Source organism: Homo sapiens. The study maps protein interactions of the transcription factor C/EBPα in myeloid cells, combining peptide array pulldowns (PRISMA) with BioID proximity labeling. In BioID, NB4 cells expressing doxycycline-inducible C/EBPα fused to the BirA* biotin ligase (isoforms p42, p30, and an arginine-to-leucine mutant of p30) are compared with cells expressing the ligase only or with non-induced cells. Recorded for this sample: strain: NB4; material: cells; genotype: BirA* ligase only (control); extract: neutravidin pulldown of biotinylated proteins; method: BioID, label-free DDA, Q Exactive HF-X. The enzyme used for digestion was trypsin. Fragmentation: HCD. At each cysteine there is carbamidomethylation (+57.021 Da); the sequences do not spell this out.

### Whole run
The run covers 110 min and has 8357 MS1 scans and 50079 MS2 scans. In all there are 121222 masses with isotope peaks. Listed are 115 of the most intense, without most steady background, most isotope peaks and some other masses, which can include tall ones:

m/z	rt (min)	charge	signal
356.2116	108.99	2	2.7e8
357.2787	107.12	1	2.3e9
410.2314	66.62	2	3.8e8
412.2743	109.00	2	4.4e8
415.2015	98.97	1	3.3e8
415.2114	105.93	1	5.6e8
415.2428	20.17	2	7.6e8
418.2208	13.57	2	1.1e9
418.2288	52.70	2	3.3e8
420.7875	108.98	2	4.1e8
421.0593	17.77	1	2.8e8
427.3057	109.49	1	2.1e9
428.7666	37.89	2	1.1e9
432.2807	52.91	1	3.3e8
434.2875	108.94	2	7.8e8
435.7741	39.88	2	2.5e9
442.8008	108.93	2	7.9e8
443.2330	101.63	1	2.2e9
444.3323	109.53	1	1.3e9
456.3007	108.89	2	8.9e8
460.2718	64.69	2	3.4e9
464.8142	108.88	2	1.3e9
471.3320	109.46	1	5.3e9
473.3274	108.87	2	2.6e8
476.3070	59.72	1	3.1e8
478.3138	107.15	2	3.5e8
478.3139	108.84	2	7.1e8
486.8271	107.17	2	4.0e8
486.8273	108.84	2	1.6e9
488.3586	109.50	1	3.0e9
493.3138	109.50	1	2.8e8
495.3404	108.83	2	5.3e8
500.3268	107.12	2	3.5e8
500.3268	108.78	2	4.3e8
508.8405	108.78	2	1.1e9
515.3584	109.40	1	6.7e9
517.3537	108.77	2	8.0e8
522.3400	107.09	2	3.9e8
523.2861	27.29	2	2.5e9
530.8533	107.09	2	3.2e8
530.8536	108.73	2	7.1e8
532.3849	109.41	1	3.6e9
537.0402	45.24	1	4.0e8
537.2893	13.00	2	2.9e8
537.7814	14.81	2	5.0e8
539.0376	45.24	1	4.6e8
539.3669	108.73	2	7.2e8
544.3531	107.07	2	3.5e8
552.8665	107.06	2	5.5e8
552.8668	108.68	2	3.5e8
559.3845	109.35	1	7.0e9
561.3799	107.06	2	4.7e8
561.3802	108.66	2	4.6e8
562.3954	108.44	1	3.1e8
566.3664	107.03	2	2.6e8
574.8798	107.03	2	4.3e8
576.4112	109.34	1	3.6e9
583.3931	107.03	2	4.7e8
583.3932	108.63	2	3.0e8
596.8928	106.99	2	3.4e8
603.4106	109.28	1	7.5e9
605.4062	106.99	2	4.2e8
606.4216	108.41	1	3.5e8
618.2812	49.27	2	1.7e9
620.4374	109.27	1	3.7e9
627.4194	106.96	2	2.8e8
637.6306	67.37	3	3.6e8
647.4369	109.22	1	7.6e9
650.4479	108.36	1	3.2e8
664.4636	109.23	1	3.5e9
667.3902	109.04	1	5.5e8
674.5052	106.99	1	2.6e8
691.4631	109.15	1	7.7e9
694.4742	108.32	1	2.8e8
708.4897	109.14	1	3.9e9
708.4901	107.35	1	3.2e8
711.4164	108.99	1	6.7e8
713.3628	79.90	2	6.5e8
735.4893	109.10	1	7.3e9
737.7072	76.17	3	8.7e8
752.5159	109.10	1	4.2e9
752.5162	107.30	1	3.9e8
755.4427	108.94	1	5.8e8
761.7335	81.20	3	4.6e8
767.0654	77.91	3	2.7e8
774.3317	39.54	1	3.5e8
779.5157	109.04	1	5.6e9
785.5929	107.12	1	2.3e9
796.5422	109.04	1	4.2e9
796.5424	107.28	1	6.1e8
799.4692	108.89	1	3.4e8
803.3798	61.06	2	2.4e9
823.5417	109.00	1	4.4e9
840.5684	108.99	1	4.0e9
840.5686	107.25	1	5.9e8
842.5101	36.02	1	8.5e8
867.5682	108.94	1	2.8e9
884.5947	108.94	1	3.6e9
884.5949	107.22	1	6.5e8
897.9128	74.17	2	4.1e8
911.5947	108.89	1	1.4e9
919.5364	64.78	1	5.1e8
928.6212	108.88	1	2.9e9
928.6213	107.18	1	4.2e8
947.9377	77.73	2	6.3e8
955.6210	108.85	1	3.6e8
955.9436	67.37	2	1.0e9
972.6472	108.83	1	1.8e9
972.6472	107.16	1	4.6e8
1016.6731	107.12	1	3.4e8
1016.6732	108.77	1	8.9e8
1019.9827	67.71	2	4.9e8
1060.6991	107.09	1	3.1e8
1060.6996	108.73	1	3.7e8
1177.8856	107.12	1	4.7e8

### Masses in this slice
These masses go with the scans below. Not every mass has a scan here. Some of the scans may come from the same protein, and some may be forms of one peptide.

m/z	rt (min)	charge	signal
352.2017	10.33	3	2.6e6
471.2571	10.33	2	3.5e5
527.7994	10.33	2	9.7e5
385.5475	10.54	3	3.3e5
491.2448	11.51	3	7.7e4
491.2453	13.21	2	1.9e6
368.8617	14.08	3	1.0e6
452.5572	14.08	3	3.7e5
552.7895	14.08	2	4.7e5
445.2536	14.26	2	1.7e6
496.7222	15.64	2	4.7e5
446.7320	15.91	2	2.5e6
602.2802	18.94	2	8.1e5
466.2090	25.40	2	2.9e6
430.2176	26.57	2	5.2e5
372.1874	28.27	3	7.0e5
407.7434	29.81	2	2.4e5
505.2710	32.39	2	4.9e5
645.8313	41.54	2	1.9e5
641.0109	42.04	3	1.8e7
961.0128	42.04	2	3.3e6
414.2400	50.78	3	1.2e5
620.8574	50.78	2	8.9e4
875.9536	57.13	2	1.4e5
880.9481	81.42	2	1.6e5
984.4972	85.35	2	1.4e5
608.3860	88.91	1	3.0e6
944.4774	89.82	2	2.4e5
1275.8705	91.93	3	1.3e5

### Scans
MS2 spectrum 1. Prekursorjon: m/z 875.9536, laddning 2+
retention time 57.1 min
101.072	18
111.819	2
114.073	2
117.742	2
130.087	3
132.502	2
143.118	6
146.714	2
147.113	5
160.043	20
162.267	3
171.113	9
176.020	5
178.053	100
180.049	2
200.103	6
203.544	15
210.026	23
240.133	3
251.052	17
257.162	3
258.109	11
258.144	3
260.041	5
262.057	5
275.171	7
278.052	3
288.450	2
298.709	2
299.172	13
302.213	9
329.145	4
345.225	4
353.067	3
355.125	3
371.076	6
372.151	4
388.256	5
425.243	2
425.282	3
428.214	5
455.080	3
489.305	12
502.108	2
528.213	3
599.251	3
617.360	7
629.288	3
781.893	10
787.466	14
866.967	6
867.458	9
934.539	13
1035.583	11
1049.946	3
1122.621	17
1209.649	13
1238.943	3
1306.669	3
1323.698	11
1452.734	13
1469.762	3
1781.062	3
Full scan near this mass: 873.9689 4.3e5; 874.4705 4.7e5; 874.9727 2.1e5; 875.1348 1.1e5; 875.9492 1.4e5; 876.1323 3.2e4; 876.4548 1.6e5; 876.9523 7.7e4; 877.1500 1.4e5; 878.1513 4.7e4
Annotation:
y1 +K 147.113
y2 +Q 275.171
y3 +L 388.256
y4 +T 489.305
y5 +Q 617.360
y7 +GL 787.466
y8 +F 934.539
y9 +T 1035.583
y10 +S 1122.621
y11 +S 1209.649
y12 +N 1323.698
y13 +E 1452.734
b2 +VA 171.113
b3 +Q 299.172
b4 +E 428.214
b6 +NS 629.288
y1-NH3 130.087
y2-H2O 257.162
y2-NH3 258.144
y12-NH3 1306.669
y14-H2O²⁺ 781.893
a2 143.118
int(AQE) 329.145
int(QEN) 372.151
immonium Q 101.072
Assignment: VAQENSSTFGLQTLQK
Assignment confidence: 99%
Protein: Probable JmjC domain-containing histone demethylation protein 2C (JMJD1C, Q15652)

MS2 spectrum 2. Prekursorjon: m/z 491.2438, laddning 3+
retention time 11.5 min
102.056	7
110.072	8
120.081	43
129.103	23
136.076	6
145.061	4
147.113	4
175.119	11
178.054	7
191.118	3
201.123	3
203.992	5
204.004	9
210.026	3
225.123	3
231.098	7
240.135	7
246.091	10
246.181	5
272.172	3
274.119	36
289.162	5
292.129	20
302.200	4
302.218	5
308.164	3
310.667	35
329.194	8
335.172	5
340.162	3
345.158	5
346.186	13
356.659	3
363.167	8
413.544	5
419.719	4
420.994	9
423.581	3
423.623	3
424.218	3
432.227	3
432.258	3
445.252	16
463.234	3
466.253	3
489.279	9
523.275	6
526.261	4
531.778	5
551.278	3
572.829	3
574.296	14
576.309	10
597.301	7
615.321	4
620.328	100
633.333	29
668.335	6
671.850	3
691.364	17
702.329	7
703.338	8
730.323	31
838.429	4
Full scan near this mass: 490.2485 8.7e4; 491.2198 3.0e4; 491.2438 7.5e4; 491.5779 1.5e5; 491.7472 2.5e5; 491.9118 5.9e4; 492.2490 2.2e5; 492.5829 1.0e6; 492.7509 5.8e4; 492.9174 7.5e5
Annotation:
y1 +R 175.119
y2 +N 289.162
y4 +GV 445.252
y5 +E 574.296
y6 +E 703.338
b6 526.261
b7 +A 597.301
b8 +A 668.335
b2-H2O 240.135
immonium E 102.056
Assignment: KEPGGGAATEEGVNR
Assignment confidence: 90%
Protein: Serine/threonine-protein kinase greatwall (MASTL, Q96GX5)
Probable second peptide in the scan: GSFAPGHGPR, 2+, precursor 491.75. Ions: b2 145.061, y2 272.172, b3 292.129, y3 329.194, b4 363.167, y4 466.253, y5 523.275, y6 620.328, y7 691.364, y8 838.429

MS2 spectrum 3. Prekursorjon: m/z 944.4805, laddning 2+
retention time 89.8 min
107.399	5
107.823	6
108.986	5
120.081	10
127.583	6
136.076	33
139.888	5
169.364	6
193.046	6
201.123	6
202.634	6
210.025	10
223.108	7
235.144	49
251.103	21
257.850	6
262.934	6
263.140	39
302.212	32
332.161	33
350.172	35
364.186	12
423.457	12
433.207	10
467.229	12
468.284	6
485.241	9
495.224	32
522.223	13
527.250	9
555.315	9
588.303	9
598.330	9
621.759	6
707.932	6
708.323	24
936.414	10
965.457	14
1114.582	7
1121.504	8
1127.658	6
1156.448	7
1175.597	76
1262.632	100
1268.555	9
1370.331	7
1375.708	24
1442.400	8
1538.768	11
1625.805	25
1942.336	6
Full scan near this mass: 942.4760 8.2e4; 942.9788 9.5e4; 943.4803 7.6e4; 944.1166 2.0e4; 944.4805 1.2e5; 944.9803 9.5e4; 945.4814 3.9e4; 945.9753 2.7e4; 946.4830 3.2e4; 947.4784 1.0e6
Annotation:
y4 522.223
y6 +SV 708.323
y9 +SAV 965.457
y11 +PL 1175.597
y11²⁺ 588.303
y12 +S 1262.632
y13 +I 1375.708
y14 +Y 1538.768
y15 +S 1625.805
b2 +YV 263.140
b3 +S 350.172
b3-H2O 332.161
b4-H2O 495.224
a2 235.144
int(IS) 201.123
int(SY-CO) 223.108
int(SY) 251.103
int(SYI) 364.186
int(PLSAV) 468.284
int(PLSAVS) 555.315
immonium Y 136.076
Assignment: YVSYISPLSAVSVMEDK
Assignment confidence: 90%
Protein: Probable JmjC domain-containing histone demethylation protein 2C (JMJD1C, Q15652)

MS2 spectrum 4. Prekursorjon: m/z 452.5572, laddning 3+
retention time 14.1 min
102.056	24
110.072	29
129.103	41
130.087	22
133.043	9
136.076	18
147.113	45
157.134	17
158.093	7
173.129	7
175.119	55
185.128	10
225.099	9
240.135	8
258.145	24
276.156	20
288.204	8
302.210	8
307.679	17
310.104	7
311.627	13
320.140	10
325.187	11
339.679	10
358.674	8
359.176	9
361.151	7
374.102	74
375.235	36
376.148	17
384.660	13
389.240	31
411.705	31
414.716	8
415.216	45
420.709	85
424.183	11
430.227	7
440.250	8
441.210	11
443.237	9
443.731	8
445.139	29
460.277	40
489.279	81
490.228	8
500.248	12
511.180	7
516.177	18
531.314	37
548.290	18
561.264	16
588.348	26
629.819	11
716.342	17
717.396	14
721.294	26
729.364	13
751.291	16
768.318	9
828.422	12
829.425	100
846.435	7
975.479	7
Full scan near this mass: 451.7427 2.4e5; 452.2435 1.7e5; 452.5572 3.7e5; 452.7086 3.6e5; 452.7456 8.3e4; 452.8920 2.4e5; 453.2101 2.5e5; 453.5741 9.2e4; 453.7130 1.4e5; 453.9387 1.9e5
Annotation:
y1 +R 175.119
y2 +L 288.204
y3 +S 375.235
y4 +N 489.279
y5 +V 588.348
y6 +E 717.396
y7 +E 846.435
y8 +E 975.479
b5²⁺ 320.140
b6 +E 768.318
b6²⁺ 384.660
y1-NH3 158.093
y7-H2O 828.422
y7-H2O²⁺ 414.716
b5-NH3²⁺ 311.627
b6-NH3 751.291
b6-NH3²⁺ 376.148
int(N[Deamidated]HEE) 511.180
immonium E 102.056
immonium H 110.072
Assignment: KN[Deamidated]HEEEVNSLR
Assignment confidence: 98%
Protein: Keratin, type I cuticular Ha5 (KRT35, Q92764) (or a close relative), a common contaminant

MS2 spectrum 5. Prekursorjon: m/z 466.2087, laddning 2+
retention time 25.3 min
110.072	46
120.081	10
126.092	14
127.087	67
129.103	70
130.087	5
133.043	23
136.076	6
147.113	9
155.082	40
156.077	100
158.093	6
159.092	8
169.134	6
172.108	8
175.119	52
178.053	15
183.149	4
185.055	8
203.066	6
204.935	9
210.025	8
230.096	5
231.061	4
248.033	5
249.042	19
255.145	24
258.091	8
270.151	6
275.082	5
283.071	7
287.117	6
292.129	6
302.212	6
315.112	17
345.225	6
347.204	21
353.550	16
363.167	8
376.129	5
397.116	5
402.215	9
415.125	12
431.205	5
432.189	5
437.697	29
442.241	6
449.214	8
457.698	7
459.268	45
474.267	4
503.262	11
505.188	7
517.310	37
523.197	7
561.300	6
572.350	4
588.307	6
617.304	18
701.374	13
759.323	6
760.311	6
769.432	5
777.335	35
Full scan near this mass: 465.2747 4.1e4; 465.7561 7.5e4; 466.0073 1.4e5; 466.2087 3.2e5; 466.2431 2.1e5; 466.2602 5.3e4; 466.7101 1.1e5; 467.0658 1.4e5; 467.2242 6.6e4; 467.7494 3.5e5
Annotation:
y1 +H 156.077
y2 +V 255.145
y3 +F 402.215
y4 +T 503.262
y5 +N 617.304
y6 +C 777.335
y7²⁺ +P 437.697
b2 +GP 155.082
b3 +C 315.112
y6-NH3 760.311
a2 127.087
a3 287.117
parent-NH3²⁺ 457.698
int(PC-CO) 230.096
int(PC) 258.091
int(CN) 275.082
int(NTF) 363.167
int(CNT) 376.129
int(CNTF) 523.197
immonium H 110.072
immonium F 120.081
immonium C(cam) 133.043
Assignment: GPCNTFVH
Assignment confidence: 99%

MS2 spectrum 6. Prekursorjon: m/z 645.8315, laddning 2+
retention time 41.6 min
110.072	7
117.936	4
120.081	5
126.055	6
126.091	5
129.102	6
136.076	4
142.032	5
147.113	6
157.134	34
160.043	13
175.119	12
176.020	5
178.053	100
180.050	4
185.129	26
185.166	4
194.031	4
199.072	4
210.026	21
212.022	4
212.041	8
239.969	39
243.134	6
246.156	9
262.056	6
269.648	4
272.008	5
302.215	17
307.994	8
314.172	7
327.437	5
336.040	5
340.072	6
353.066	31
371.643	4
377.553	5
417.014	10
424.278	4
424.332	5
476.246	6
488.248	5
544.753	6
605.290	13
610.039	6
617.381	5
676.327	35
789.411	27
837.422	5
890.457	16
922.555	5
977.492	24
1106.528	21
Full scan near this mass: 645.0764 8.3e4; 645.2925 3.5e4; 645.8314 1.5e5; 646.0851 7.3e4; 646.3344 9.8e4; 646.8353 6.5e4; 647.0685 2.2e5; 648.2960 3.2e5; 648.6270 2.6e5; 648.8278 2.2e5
Annotation:
y1 +R 175.119
y2 +A 246.156
y4 +TE 476.246
y5 +E 605.290
y6 +A 676.327
y7 +L 789.411
y8 +T 890.457
y9 +S 977.492
y10 +E 1106.528
b2 +AL 185.129
b3 +E 314.172
a2 157.134
Assignment: ALESTLAETEAR
Assignment confidence: 99%
Protein: Keratin, type I cuticular Ha5 (KRT35, Q92764) (or a close relative), a common contaminant

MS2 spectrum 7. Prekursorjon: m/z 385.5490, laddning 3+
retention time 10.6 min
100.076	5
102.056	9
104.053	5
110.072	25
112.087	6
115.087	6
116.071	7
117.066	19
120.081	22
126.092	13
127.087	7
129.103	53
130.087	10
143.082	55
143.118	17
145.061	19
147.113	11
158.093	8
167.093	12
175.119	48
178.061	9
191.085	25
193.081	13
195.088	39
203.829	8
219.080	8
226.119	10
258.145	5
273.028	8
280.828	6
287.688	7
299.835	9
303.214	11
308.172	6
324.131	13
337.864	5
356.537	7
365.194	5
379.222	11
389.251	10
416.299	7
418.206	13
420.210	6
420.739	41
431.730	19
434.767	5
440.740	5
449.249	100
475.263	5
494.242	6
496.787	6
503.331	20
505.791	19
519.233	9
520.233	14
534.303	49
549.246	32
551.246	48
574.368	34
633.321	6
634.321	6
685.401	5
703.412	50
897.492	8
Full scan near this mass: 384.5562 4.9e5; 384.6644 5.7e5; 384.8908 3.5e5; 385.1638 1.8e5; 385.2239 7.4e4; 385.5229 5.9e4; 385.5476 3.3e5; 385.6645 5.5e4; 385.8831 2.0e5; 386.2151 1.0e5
Annotation:
y1 +R 175.119
y2 +K 303.214
y3 +L 416.299
y4 +S 503.331
y5 +A 574.368
y5²⁺ 287.688
y6 +E 703.412
y7²⁺ +H 420.739
y8 +G 897.492
y8²⁺ 449.249
y8³⁺ 299.835
y9²⁺ +I 505.791
y10²⁺ +G 534.303
y10³⁺ 356.537
b2 +SG 145.061
b3 +I 258.145
y1-NH3 158.093
y6-H2O 685.401
y8-NH3²⁺ 440.740
y9-H2O²⁺ 496.787
a2 117.066
int(GH-CO) 167.093
int(GH) 195.088
int(IGH) 308.172
int(GHE) 324.131
int(GIGH) 365.194
immonium E 102.056
immonium H 110.072
immonium R-NH3 112.087
Assignment: SGIGHEASLKR
Assignment confidence: 99%
Protein: G patch domain-containing protein 11 (GPATCH11, Q8N954)

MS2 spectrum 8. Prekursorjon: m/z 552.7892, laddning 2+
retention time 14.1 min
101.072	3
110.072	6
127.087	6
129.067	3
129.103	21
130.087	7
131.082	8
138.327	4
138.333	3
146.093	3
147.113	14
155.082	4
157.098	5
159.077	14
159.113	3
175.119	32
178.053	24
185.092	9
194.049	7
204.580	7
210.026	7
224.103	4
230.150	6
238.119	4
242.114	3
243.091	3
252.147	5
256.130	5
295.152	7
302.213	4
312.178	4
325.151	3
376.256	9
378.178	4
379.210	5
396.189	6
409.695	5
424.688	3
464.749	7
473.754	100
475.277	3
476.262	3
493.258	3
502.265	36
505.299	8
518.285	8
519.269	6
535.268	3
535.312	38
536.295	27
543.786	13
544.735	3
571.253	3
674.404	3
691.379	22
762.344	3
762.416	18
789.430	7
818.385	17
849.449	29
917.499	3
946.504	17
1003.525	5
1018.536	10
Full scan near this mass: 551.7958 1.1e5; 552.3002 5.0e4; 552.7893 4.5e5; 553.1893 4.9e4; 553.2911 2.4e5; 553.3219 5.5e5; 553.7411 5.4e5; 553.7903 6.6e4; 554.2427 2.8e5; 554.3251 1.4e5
Annotation:
y1 +K 147.113
y3 +TK 376.256
y4 +E 505.299
y5 +W 691.379
y6 +A 762.416
y7 +S 849.449
y8 +P 946.504
y8²⁺ 473.754
y9 +G 1003.525
y9²⁺ 502.265
b2 +TG 159.077
b3 +P 256.130
y1-H2O 129.103
y1-NH3 130.087
y8-H2O²⁺ 464.749
y9-H2O²⁺ 493.258
b3-H2O 238.119
b4-H2O 325.151
b5-H2O 396.189
a2 131.082
parent-H2O²⁺ 543.786
int(GP-CO) 127.087
int(GP) 155.082
int(PS-CO) 157.098
int(PS) 185.092
int(GPS-H2O) 224.103
int(TK) 230.150
int(GPS) 242.114
int(PSAWE) 571.253
Assignment: TGPSAWETKK
Assignment confidence: 99%
Protein: Protein-L-isoaspartate O-methyltransferase domain-containing protein 2 (PCMTD2, Q9NV79)

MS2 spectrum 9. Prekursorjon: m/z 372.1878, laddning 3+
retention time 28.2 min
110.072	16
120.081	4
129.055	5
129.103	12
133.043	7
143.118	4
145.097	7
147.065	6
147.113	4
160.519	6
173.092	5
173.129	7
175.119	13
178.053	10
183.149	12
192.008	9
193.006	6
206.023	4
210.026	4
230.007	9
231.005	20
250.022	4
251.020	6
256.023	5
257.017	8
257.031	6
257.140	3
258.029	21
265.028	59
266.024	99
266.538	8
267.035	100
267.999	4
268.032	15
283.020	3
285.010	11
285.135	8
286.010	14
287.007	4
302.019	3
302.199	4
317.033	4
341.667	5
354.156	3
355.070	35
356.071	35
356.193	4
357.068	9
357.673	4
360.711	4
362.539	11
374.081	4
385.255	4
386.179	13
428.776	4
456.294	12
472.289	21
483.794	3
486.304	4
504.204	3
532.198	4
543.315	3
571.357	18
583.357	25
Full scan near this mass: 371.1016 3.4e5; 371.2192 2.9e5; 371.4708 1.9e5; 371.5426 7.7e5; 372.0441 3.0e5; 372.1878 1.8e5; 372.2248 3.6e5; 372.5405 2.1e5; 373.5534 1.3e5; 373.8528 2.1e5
Annotation:
y1 +R 175.119
y4 +IPT 486.304
y5 +P 583.357
y6²⁺ +H 360.711
b4 532.198
y3-NH3 356.193
a1 133.043
a4 504.204
immonium H 110.072
immonium F 120.081
Assignment: CSFHPIPTR
Assignment confidence: 90%
Protein: Probable JmjC domain-containing histone demethylation protein 2C (JMJD1C, Q15652)

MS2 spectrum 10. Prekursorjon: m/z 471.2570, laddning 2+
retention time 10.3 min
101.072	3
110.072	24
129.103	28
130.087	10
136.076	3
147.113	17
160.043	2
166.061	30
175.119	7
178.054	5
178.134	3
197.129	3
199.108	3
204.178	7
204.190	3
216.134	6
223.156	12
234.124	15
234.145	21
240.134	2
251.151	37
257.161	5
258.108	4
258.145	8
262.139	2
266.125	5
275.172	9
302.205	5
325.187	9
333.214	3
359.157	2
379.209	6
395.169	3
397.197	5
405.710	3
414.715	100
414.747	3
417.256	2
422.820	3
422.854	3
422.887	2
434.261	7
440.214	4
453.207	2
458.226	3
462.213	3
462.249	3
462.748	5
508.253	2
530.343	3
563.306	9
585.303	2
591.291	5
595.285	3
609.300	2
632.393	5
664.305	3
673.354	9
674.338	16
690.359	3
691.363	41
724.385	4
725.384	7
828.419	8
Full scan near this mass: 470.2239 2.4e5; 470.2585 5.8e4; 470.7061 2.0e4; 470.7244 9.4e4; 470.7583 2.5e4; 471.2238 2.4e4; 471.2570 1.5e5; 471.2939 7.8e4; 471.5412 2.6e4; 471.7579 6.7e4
Annotation:
y1 +K 147.113
y2 +S 234.145
y3 +V 333.214
y4 +T 434.261
y5 +E 563.306
y6 +Q 691.363
y7 +H 828.419
y7²⁺ 414.715
b2 +IH 251.151
b3 +Q 379.209
b4 +E 508.253
b5 +T 609.300
y1-H2O 129.103
y1-NH3 130.087
y2-H2O 216.134
y6-H2O 673.354
y6-NH3 674.338
y7-H2O²⁺ 405.710
b5-H2O 591.291
b6-H2O 690.359
a2 223.156
parent-H2O²⁺ 462.249
parent-NH3²⁺ 462.748
int(QE) 258.108
int(HQ) 266.125
int(QET) 359.157
int(HQE) 395.169
int(QETV) 458.226
immonium Q 101.072
immonium H 110.072
Assignment: IHQETVSK
Assignment confidence: 99%
Protein: Protein-L-isoaspartate O-methyltransferase domain-containing protein 2 (PCMTD2, Q9NV79)

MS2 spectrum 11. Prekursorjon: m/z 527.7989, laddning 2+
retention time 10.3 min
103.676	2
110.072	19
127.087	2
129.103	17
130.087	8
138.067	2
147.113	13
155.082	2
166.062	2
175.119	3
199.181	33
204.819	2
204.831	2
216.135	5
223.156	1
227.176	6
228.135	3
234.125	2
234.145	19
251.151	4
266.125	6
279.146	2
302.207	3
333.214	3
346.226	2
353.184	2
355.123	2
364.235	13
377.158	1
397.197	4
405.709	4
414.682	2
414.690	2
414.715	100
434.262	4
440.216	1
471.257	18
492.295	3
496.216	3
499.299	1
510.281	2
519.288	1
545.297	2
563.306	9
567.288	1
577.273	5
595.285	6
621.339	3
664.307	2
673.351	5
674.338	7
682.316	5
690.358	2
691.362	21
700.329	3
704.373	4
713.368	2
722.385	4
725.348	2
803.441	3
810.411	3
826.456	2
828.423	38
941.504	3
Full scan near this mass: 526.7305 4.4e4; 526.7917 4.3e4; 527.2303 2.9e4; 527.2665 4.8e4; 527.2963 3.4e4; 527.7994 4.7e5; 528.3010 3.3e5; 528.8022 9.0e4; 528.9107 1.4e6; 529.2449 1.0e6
Against scan 10, this peptide measures about 113.08 Da heavier. The two peak together, so the shorter may have broken off the longer in the ion source. The peaks in common include scan 10's y1, y2, y3, y4, y5, y6, y7 and y7²⁺. Moved by the same mass: that scan's b2 to 364.235 (b3 here), b3 to 492.295 (b4 here), b4 to 621.339 (b5 here), b5 to 722.385 (b6 here).
Annotation:
y1 +K 147.113
y2 +S 234.145
y3 +V 333.214
y4 +T 434.262
y5 +E 563.306
y6 +Q 691.362
y7 +H 828.423
y7²⁺ 414.715
y8 +I 941.504
y8²⁺ 471.257
b2 +II 227.176
b3 +H 364.235
b4 +Q 492.295
b5 +E 621.339
b6 +T 722.385
y1-H2O 129.103
y1-NH3 130.087
y2-H2O 216.135
y5-H2O 545.297
y6-H2O 673.351
y6-NH3 674.338
y7-H2O 810.411
y7-H2O²⁺ 405.709
b3-H2O 346.226
b6-H2O 704.373
b6-NH3²⁺ 353.184
b7-H2O 803.441
a2 199.181
parent-NH3²⁺ 519.288
int(IH-CO) 223.156
int(IH) 251.151
int(HQ) 266.125
int(HQET) 496.216
immonium H 110.072
Assignment: IIHQETVSK
Assignment confidence: 99%
Protein: Protein-L-isoaspartate O-methyltransferase domain-containing protein 2 (PCMTD2, Q9NV79)

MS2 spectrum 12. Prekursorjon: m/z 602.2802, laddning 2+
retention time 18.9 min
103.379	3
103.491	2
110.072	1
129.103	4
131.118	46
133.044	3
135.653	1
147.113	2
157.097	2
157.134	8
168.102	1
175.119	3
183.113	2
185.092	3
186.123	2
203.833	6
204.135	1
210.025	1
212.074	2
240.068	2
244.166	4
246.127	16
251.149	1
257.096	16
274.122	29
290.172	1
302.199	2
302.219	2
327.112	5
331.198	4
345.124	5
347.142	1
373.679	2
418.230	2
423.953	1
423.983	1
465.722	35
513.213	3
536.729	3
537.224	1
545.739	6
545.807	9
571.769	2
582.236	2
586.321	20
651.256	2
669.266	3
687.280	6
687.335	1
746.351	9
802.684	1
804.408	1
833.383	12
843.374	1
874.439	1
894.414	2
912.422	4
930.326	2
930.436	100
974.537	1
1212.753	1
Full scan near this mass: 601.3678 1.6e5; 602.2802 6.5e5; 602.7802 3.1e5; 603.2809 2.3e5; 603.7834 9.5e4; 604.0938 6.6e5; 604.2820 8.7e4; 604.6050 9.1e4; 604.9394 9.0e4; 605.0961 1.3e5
Annotation:
y1 +K 147.113
y2 +P 244.166
y3 +S 331.198
y4 +S 418.230
y6 +PA 586.321
y7 +C 746.351
y7²⁺ 373.679
y8 +S 833.383
y9 +P 930.436
y9²⁺ 465.722
y10²⁺ +C 545.739
b2 +LC 274.122
y1-H2O 129.103
y9-H2O 912.422
y10-H2O²⁺ 536.729
y10-NH3²⁺ 537.224
a2 246.127
int(PS-CO) 157.097
int(PS) 185.092
int(CPS-H2O) 327.112
int(CPS) 345.124
int(PSCPA) 513.213
immonium C(cam) 133.044
Assignment: LCPSCPASSPK
Assignment confidence: 99%
Protein: Insulin receptor substrate 2 (IRS2, Q9Y4H2)

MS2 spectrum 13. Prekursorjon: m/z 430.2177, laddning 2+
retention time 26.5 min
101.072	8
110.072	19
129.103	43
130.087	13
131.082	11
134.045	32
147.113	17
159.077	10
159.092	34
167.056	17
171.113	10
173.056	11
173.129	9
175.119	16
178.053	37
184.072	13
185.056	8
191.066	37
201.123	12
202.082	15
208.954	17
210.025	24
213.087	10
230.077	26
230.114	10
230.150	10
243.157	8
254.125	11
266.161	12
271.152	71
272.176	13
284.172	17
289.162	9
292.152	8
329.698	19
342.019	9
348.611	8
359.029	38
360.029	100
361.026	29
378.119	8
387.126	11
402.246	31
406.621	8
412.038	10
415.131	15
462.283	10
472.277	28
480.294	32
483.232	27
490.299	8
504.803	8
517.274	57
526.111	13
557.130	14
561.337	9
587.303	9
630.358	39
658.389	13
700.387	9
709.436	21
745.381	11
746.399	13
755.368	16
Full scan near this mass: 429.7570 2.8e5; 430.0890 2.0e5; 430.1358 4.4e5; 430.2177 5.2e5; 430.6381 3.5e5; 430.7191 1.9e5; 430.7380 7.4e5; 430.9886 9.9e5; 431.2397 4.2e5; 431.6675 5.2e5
Annotation:
y1 +R 175.119
y2 +N 289.162
y3 +L 402.246
y4 +D 517.274
y5 +L 630.358
y6 +D 745.381
b2 +ND 230.077
y2-H2O 271.152
a2 202.082
Assignment: NDLDLNR
Assignment confidence: 99%
Protein: Probable JmjC domain-containing histone demethylation protein 2C (JMJD1C, Q15652)

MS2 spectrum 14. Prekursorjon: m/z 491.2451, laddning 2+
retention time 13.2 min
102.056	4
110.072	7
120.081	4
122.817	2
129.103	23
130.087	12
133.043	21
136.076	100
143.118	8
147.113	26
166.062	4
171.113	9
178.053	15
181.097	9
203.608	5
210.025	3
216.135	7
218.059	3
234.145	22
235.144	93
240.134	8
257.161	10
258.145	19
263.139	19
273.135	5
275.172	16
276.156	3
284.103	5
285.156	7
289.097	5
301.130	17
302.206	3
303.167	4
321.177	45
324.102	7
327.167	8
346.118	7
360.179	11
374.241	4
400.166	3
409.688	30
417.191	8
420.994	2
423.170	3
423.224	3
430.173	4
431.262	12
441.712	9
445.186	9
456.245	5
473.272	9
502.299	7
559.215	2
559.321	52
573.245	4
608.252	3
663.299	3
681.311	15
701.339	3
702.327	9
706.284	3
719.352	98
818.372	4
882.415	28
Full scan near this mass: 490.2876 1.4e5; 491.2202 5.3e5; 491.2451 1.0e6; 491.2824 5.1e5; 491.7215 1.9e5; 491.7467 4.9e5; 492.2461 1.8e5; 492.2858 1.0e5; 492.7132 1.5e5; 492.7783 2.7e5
Annotation:
y1 +K 147.113
y2 +Q 275.172
y3 +V 374.241
y4 +G 431.262
y4²⁺ 216.135
y5 +A 502.299
y6 +G 559.321
y7 +C 719.352
y7²⁺ 360.179
y8 +Y 882.415
y8²⁺ 441.712
b2 +VY 263.139
b3 +C 423.170
b6 +GAG 608.252
y1-H2O 129.103
y1-NH3 130.087
y2-H2O 257.161
y2-NH3 258.145
y7-NH3 702.327
a2 235.144
int(CG) 218.059
int(GVQ) 285.156
int(CGA) 289.097
int(YC) 324.102
int(CGAG) 346.118
immonium C(cam) 133.043
immonium Y 136.076
Assignment: VYCGAGVQK
Assignment confidence: 99%
Protein: Protein-L-isoaspartate O-methyltransferase domain-containing protein 2 (PCMTD2, Q9NV79)
Probable second peptide in the scan: YHEEFEK, 2+, precursor 491.22. Ions: y2 276.156, b2 301.130, y3 423.224, b3 430.173, b4 559.215, y5 681.311, b5 706.284, y6 818.372

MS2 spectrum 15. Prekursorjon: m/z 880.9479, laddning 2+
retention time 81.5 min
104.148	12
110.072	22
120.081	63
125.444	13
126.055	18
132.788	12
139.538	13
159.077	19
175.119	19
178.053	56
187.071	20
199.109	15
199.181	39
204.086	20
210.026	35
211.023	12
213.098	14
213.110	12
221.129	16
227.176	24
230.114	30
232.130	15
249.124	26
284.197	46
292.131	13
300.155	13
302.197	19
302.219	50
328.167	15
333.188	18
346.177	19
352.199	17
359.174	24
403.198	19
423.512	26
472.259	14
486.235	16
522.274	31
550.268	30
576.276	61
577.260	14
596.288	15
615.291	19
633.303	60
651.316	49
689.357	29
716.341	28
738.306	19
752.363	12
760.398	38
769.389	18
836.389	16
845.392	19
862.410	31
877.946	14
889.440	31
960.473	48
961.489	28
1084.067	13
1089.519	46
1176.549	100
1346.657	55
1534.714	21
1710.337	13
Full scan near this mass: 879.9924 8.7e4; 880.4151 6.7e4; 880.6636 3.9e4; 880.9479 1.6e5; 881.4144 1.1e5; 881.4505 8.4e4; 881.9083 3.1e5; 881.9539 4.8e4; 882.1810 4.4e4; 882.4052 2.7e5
Annotation:
y1 +R 175.119
y3 +SA 333.188
y6 +GAD 576.276
y7 +I 689.357
y8 +A 760.398
y9 +E 889.440
y10 +A 960.473
y11 +E 1089.519
y12 +S 1176.549
y14 +GL 1346.657
y16 +GM 1534.714
b2 +LL 227.176
b3 +G 284.197
b5 +MG 472.259
a2 199.181
int(LGMG) 359.174
Assignment: LLGMGLSEAEAIGADSAR
Assignment confidence: 99%
Protein: PIH1 domain-containing protein 1 (PIH1D1, Q9NWS0)

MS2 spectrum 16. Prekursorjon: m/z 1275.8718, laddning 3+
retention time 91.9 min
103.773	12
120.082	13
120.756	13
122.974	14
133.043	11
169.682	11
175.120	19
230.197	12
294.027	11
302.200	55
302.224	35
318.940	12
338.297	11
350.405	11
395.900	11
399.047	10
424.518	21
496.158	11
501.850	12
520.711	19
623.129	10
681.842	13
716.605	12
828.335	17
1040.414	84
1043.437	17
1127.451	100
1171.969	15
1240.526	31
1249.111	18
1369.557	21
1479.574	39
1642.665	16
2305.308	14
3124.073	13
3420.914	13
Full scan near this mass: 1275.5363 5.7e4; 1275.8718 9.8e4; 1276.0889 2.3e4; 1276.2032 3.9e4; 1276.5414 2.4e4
Annotation:
y1 +R 175.120
y6 828.335
y8 +PD 1040.414
y8²⁺ 520.711
y9 +S 1127.451
y10 +I 1240.526
y11 +E 1369.557
y13 +CL 1642.665
b9 1043.437
b12 +FCE 1479.574
immonium F 120.082
immonium C(cam) 133.043
Assignment: TSDSFDKFDFCEPSFVTGNCLEISPDCSQYDR selected as M+2
Assignment confidence: 80%
Could also be: TSDSFDKFDFCEPSFVTGN[Deamidated]CLEISPDCSQYDR selected as M+1 [10%]
Protein: Protein-L-isoaspartate O-methyltransferase domain-containing protein 2 (PCMTD2, Q9NV79)

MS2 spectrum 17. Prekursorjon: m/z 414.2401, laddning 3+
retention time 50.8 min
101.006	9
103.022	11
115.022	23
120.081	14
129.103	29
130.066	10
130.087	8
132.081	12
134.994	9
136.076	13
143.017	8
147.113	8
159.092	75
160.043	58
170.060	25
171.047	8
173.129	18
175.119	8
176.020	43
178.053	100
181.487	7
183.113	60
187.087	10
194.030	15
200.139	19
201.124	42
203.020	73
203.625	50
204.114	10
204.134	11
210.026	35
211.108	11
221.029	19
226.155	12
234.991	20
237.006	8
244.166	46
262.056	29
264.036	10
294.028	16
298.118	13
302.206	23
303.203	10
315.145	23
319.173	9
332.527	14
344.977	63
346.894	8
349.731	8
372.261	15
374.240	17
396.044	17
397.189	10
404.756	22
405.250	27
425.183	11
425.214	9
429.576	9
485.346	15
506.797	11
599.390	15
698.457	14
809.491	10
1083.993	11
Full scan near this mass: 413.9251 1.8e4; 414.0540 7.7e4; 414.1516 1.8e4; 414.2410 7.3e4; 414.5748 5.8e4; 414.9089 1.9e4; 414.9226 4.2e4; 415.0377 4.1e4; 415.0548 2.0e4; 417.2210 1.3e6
Annotation:
y1 +K 147.113
y2 +P 244.166
y3 +K 372.261
y4 +L 485.346
y5 +N 599.390
y6 +V 698.457
y6²⁺ 349.731
y8²⁺ +WQ 506.797
y1-H2O 129.103
y1-NH3 130.087
y2-H2O 226.155
y7-NH3 809.491
y7-NH3²⁺ 405.250
b2-H2O 211.108
b3-H2O 397.189
a2 201.124
immonium W 159.092
Assignment: EVWQVNLKPK
Assignment confidence: 99%
Protein: Insulin receptor substrate 2 (IRS2, Q9Y4H2)

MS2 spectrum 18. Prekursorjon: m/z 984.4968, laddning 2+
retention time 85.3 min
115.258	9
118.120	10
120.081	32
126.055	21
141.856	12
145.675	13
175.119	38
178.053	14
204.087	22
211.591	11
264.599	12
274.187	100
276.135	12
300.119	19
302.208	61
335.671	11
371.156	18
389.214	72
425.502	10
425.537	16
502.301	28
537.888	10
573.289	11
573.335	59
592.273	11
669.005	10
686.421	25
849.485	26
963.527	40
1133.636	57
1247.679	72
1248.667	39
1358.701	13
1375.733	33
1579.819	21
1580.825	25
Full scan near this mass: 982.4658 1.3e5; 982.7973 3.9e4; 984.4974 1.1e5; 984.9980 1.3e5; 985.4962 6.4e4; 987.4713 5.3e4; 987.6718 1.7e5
Annotation:
y1 +R 175.119
y2 +V 274.187
y3 +D 389.214
y4 +I 502.301
y5 +A 573.335
y6 +I 686.421
y7 +Y 849.485
y8 +N 963.527
y10 +GL 1133.636
y11 +N 1247.679
y12 +Q 1375.733
y14 +GF 1579.819
y12-NH3 1358.701
b3-H2O 300.119
b4-H2O 371.156
int(FQ) 276.135
immonium F 120.081
y14+i 1580.825
Assignment: ETSAGFQNGLNYIAIDVR
Assignment confidence: 99%
Protein: Insulin receptor substrate 2 (IRS2, Q9Y4H2)

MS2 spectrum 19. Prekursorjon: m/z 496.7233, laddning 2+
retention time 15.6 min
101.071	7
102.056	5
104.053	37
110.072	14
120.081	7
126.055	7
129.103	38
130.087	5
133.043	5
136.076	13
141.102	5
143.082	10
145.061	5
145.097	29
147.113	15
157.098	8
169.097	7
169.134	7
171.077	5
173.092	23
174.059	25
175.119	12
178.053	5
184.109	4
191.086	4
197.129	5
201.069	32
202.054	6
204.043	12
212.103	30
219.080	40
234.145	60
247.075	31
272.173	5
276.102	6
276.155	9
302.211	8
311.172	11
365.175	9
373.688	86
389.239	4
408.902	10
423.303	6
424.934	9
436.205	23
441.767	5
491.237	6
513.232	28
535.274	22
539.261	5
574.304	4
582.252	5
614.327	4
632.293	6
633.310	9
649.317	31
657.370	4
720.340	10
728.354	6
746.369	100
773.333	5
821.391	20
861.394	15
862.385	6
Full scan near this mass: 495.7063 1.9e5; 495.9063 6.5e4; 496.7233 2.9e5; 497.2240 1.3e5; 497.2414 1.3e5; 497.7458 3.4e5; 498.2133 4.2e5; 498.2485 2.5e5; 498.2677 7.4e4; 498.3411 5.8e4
Annotation:
y1 +K 147.113
y2 +S 234.145
y4 +SD 436.205
y5 +V 535.274
y6 +N 649.317
y7 +P 746.369
y7²⁺ 373.688
y8 +D 861.394
b2 +MD 247.075
y1-H2O 129.103
y1-NH3 130.087
y6-NH3 632.293
y7-H2O 728.354
y7-NH3²⁺ 365.175
a2 219.080
int(PN-CO) 184.109
int(PN) 212.103
int(PNV) 311.172
int(PNVSD) 513.232
immonium M 104.053
Assignment: MDPNVSDSK
Assignment confidence: 99%
Protein: Probable JmjC domain-containing histone demethylation protein 2C (JMJD1C, Q15652)

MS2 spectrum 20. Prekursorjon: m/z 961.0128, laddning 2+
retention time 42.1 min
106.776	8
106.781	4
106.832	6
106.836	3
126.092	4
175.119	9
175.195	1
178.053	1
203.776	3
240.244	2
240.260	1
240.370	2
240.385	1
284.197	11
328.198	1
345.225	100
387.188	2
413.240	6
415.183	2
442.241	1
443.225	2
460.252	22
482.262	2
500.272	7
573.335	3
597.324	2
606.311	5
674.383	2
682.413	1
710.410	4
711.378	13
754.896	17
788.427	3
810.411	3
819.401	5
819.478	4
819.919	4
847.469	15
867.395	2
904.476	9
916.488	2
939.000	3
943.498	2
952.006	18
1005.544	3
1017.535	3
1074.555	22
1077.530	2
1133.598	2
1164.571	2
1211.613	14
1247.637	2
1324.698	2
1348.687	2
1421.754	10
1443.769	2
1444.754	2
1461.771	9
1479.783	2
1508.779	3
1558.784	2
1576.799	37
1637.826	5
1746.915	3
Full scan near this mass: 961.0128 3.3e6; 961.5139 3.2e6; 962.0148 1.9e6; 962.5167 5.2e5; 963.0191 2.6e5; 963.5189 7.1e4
Annotation:
y1 +R 175.119
y3 +GI 345.225
y4 +D 460.252
y5 +I 573.335
y6 +T 674.383
y11 1133.598
b12 1247.637
b13 +T 1348.687
b14 +I 1461.771
b15 +D 1576.799
b17 +GI 1746.915
y3-NH3 328.198
y4-H2O 442.241
y4-NH3 443.225
b14-H2O 1443.769
b14-NH3 1444.754
b15-H2O 1558.784
parent-H2O²⁺ 952.006
int(TIDG) 387.188
Assignment: CVISTNISATSLTIDGIR
Assignment confidence: 85%
Protein: Probable ATP-dependent RNA helicase DHX40 (DHX40, Q8IX18)

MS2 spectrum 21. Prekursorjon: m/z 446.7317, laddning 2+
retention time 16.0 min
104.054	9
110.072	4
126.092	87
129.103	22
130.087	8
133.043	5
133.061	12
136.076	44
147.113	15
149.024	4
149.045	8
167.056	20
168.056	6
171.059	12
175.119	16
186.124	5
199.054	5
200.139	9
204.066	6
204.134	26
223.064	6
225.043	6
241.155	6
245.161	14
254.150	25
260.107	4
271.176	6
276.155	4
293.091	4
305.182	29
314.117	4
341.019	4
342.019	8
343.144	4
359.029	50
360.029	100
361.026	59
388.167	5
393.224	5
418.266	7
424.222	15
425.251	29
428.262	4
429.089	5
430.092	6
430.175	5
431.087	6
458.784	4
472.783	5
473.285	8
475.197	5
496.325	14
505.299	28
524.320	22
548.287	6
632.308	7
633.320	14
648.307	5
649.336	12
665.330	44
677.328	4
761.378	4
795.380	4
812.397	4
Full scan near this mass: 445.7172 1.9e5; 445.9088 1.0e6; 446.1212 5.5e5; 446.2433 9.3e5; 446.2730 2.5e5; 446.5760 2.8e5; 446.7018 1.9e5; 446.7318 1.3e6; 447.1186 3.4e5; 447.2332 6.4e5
Annotation:
y1 +K 147.113
y3 +GT 305.182
y4 +L 418.266
b4 475.197
y1-H2O 129.103
y1-NH3 130.087
immonium M 104.054
Assignment: QSQMLGTK
Assignment confidence: 60%
Could also be: NICKTEK [10%]
Protein: Microtubule-associated protein 10 (MAP10, Q9P2G4), if the peptide is right

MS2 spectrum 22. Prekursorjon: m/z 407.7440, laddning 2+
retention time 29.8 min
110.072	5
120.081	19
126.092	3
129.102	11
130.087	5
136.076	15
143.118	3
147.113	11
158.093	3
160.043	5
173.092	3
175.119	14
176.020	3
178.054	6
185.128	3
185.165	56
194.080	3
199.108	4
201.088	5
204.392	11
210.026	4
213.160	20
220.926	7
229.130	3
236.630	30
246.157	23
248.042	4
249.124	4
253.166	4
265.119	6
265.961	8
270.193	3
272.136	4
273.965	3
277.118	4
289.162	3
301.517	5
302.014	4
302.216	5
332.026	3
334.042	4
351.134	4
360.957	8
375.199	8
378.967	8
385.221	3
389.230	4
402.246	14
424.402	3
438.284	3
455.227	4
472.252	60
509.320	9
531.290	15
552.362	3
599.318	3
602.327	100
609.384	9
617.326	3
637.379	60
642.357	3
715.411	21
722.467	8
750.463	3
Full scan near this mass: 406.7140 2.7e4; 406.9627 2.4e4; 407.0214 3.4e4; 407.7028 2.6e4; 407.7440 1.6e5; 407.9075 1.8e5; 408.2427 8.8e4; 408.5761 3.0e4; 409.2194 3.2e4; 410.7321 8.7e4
Annotation:
y1 +R 175.119
y2 +N 289.162
y3 +L 402.246
y4 +E 531.290
y5 +A 602.327
y6 +L 715.411
b2 +VL 213.160
y1-NH3 158.093
y2-NH3 272.136
y3-NH3 385.221
a2 185.165
Assignment: VLAELNR
Assignment confidence: 99%
Protein: Ribosomal oxygenase 1 (RIOX1, Q9H6W3)
Probable second peptide in the scan: LRPAAAGLPEAR, 3+, precursor 407.91. Ions: y2 246.157, b2 270.193, y3 375.199, b4 438.284, y4 472.252, b5 509.320, b7 637.379, y6 642.357, b8 750.463

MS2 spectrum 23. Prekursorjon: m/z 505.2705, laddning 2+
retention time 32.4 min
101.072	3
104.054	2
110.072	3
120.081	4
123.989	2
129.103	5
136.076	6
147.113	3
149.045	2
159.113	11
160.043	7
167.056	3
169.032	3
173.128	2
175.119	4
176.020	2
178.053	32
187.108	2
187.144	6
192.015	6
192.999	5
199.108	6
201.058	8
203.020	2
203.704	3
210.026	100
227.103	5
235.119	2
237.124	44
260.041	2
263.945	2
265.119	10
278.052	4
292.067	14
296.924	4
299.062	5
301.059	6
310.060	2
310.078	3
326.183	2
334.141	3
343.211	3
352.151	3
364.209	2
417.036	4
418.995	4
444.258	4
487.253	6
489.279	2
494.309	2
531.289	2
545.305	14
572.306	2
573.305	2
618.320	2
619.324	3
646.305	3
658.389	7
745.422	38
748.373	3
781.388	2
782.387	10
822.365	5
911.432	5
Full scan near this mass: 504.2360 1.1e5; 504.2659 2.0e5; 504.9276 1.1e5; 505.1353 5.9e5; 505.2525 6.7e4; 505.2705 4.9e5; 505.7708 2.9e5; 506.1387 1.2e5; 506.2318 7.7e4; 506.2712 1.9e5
Annotation:
y1 +R 175.119
y3 +PA 343.211
y4 +T 444.258
y5 +T 545.305
y6 +L 658.389
y7 +S 745.422
b2 +TY 265.119
b3 +S 352.151
y3-NH3 326.183
y7-H2O²⁺ 364.209
b3-H2O 334.141
a2 237.124
immonium Y 136.076
Assignment: TYSLTTPAR
Assignment confidence: 99%
Protein: Insulin receptor substrate 2 (IRS2, Q9Y4H2)

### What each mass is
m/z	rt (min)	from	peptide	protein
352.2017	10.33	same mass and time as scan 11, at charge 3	IIHQETVSK	PCMTD2
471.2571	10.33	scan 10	IHQETVSK	PCMTD2
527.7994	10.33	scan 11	IIHQETVSK	PCMTD2
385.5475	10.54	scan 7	SGIGHEASLKR	GPATCH11
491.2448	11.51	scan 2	KEPGGGAATEEGVNR	MASTL
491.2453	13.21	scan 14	VYCGAGVQK	PCMTD2
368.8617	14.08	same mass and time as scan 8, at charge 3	TGPSAWETKK	PCMTD2
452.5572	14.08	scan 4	KN[Deamidated]HEEEVNSLR	KRT35 (or a close relative), a contaminant
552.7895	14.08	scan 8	TGPSAWETKK	PCMTD2
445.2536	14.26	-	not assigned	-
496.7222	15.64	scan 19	MDPNVSDSK	JMJD1C
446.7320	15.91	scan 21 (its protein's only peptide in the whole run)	QSQMLGTK (uncertain)	MAP10, if the peptide is right (rests on one peptide)
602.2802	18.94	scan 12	LCPSCPASSPK	IRS2
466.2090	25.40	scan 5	GPCNTFVH	-
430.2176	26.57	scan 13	NDLDLNR	JMJD1C
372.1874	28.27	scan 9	CSFHPIPTR	JMJD1C
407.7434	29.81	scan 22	VLAELNR	RIOX1
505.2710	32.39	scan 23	TYSLTTPAR	IRS2
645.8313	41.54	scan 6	ALESTLAETEAR	KRT35 (or a close relative), a contaminant
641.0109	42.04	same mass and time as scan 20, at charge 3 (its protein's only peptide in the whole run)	CVISTNISATSLTIDGIR	DHX40 (rests on one peptide)
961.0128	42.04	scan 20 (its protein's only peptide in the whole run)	CVISTNISATSLTIDGIR	DHX40 (rests on one peptide)
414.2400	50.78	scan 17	EVWQVNLKPK	IRS2
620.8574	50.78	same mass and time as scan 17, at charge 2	EVWQVNLKPK	IRS2
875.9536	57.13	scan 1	VAQENSSTFGLQTLQK	JMJD1C
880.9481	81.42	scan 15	LLGMGLSEAEAIGADSAR	PIH1D1
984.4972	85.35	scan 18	ETSAGFQNGLNYIAIDVR	IRS2
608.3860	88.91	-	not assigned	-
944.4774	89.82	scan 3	YVSYISPLSAVSVMEDK	JMJD1C
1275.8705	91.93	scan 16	TSDSFDKFDFCEPSFVTGNCLEISPDCSQYDR selected as M+2 (uncertain)	PCMTD2

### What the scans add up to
- Scans 1, 3, 9, 13 and 19: 5 peptides of Probable JmjC domain-containing histone demethylation protein 2C (JMJD1C, Q15652). These scans cover residues 521-545, 596-612, 684-692 and 977-983 of its 2540 residues.
- Scans 4 and 6: 2 peptides of Keratin, type I cuticular Ha5 (KRT35, Q92764), a common contaminant. These scans cover residues 233-243 and 336-347 of its 455 residues.
- Scans 8, 10, 11, 14 and 16: 5 peptides of Protein-L-isoaspartate O-methyltransferase domain-containing protein 2 (PCMTD2, Q9NV79). These scans cover residues 131-171, 201-210 and 258-266 of its 361 residues.
- Scans 12, 17, 18 and 23: 4 peptides of Insulin receptor substrate 2 (IRS2, Q9Y4H2). These scans cover residues 196-205, 575-583, 612-622 and 1242-1259 of its 1338 residues.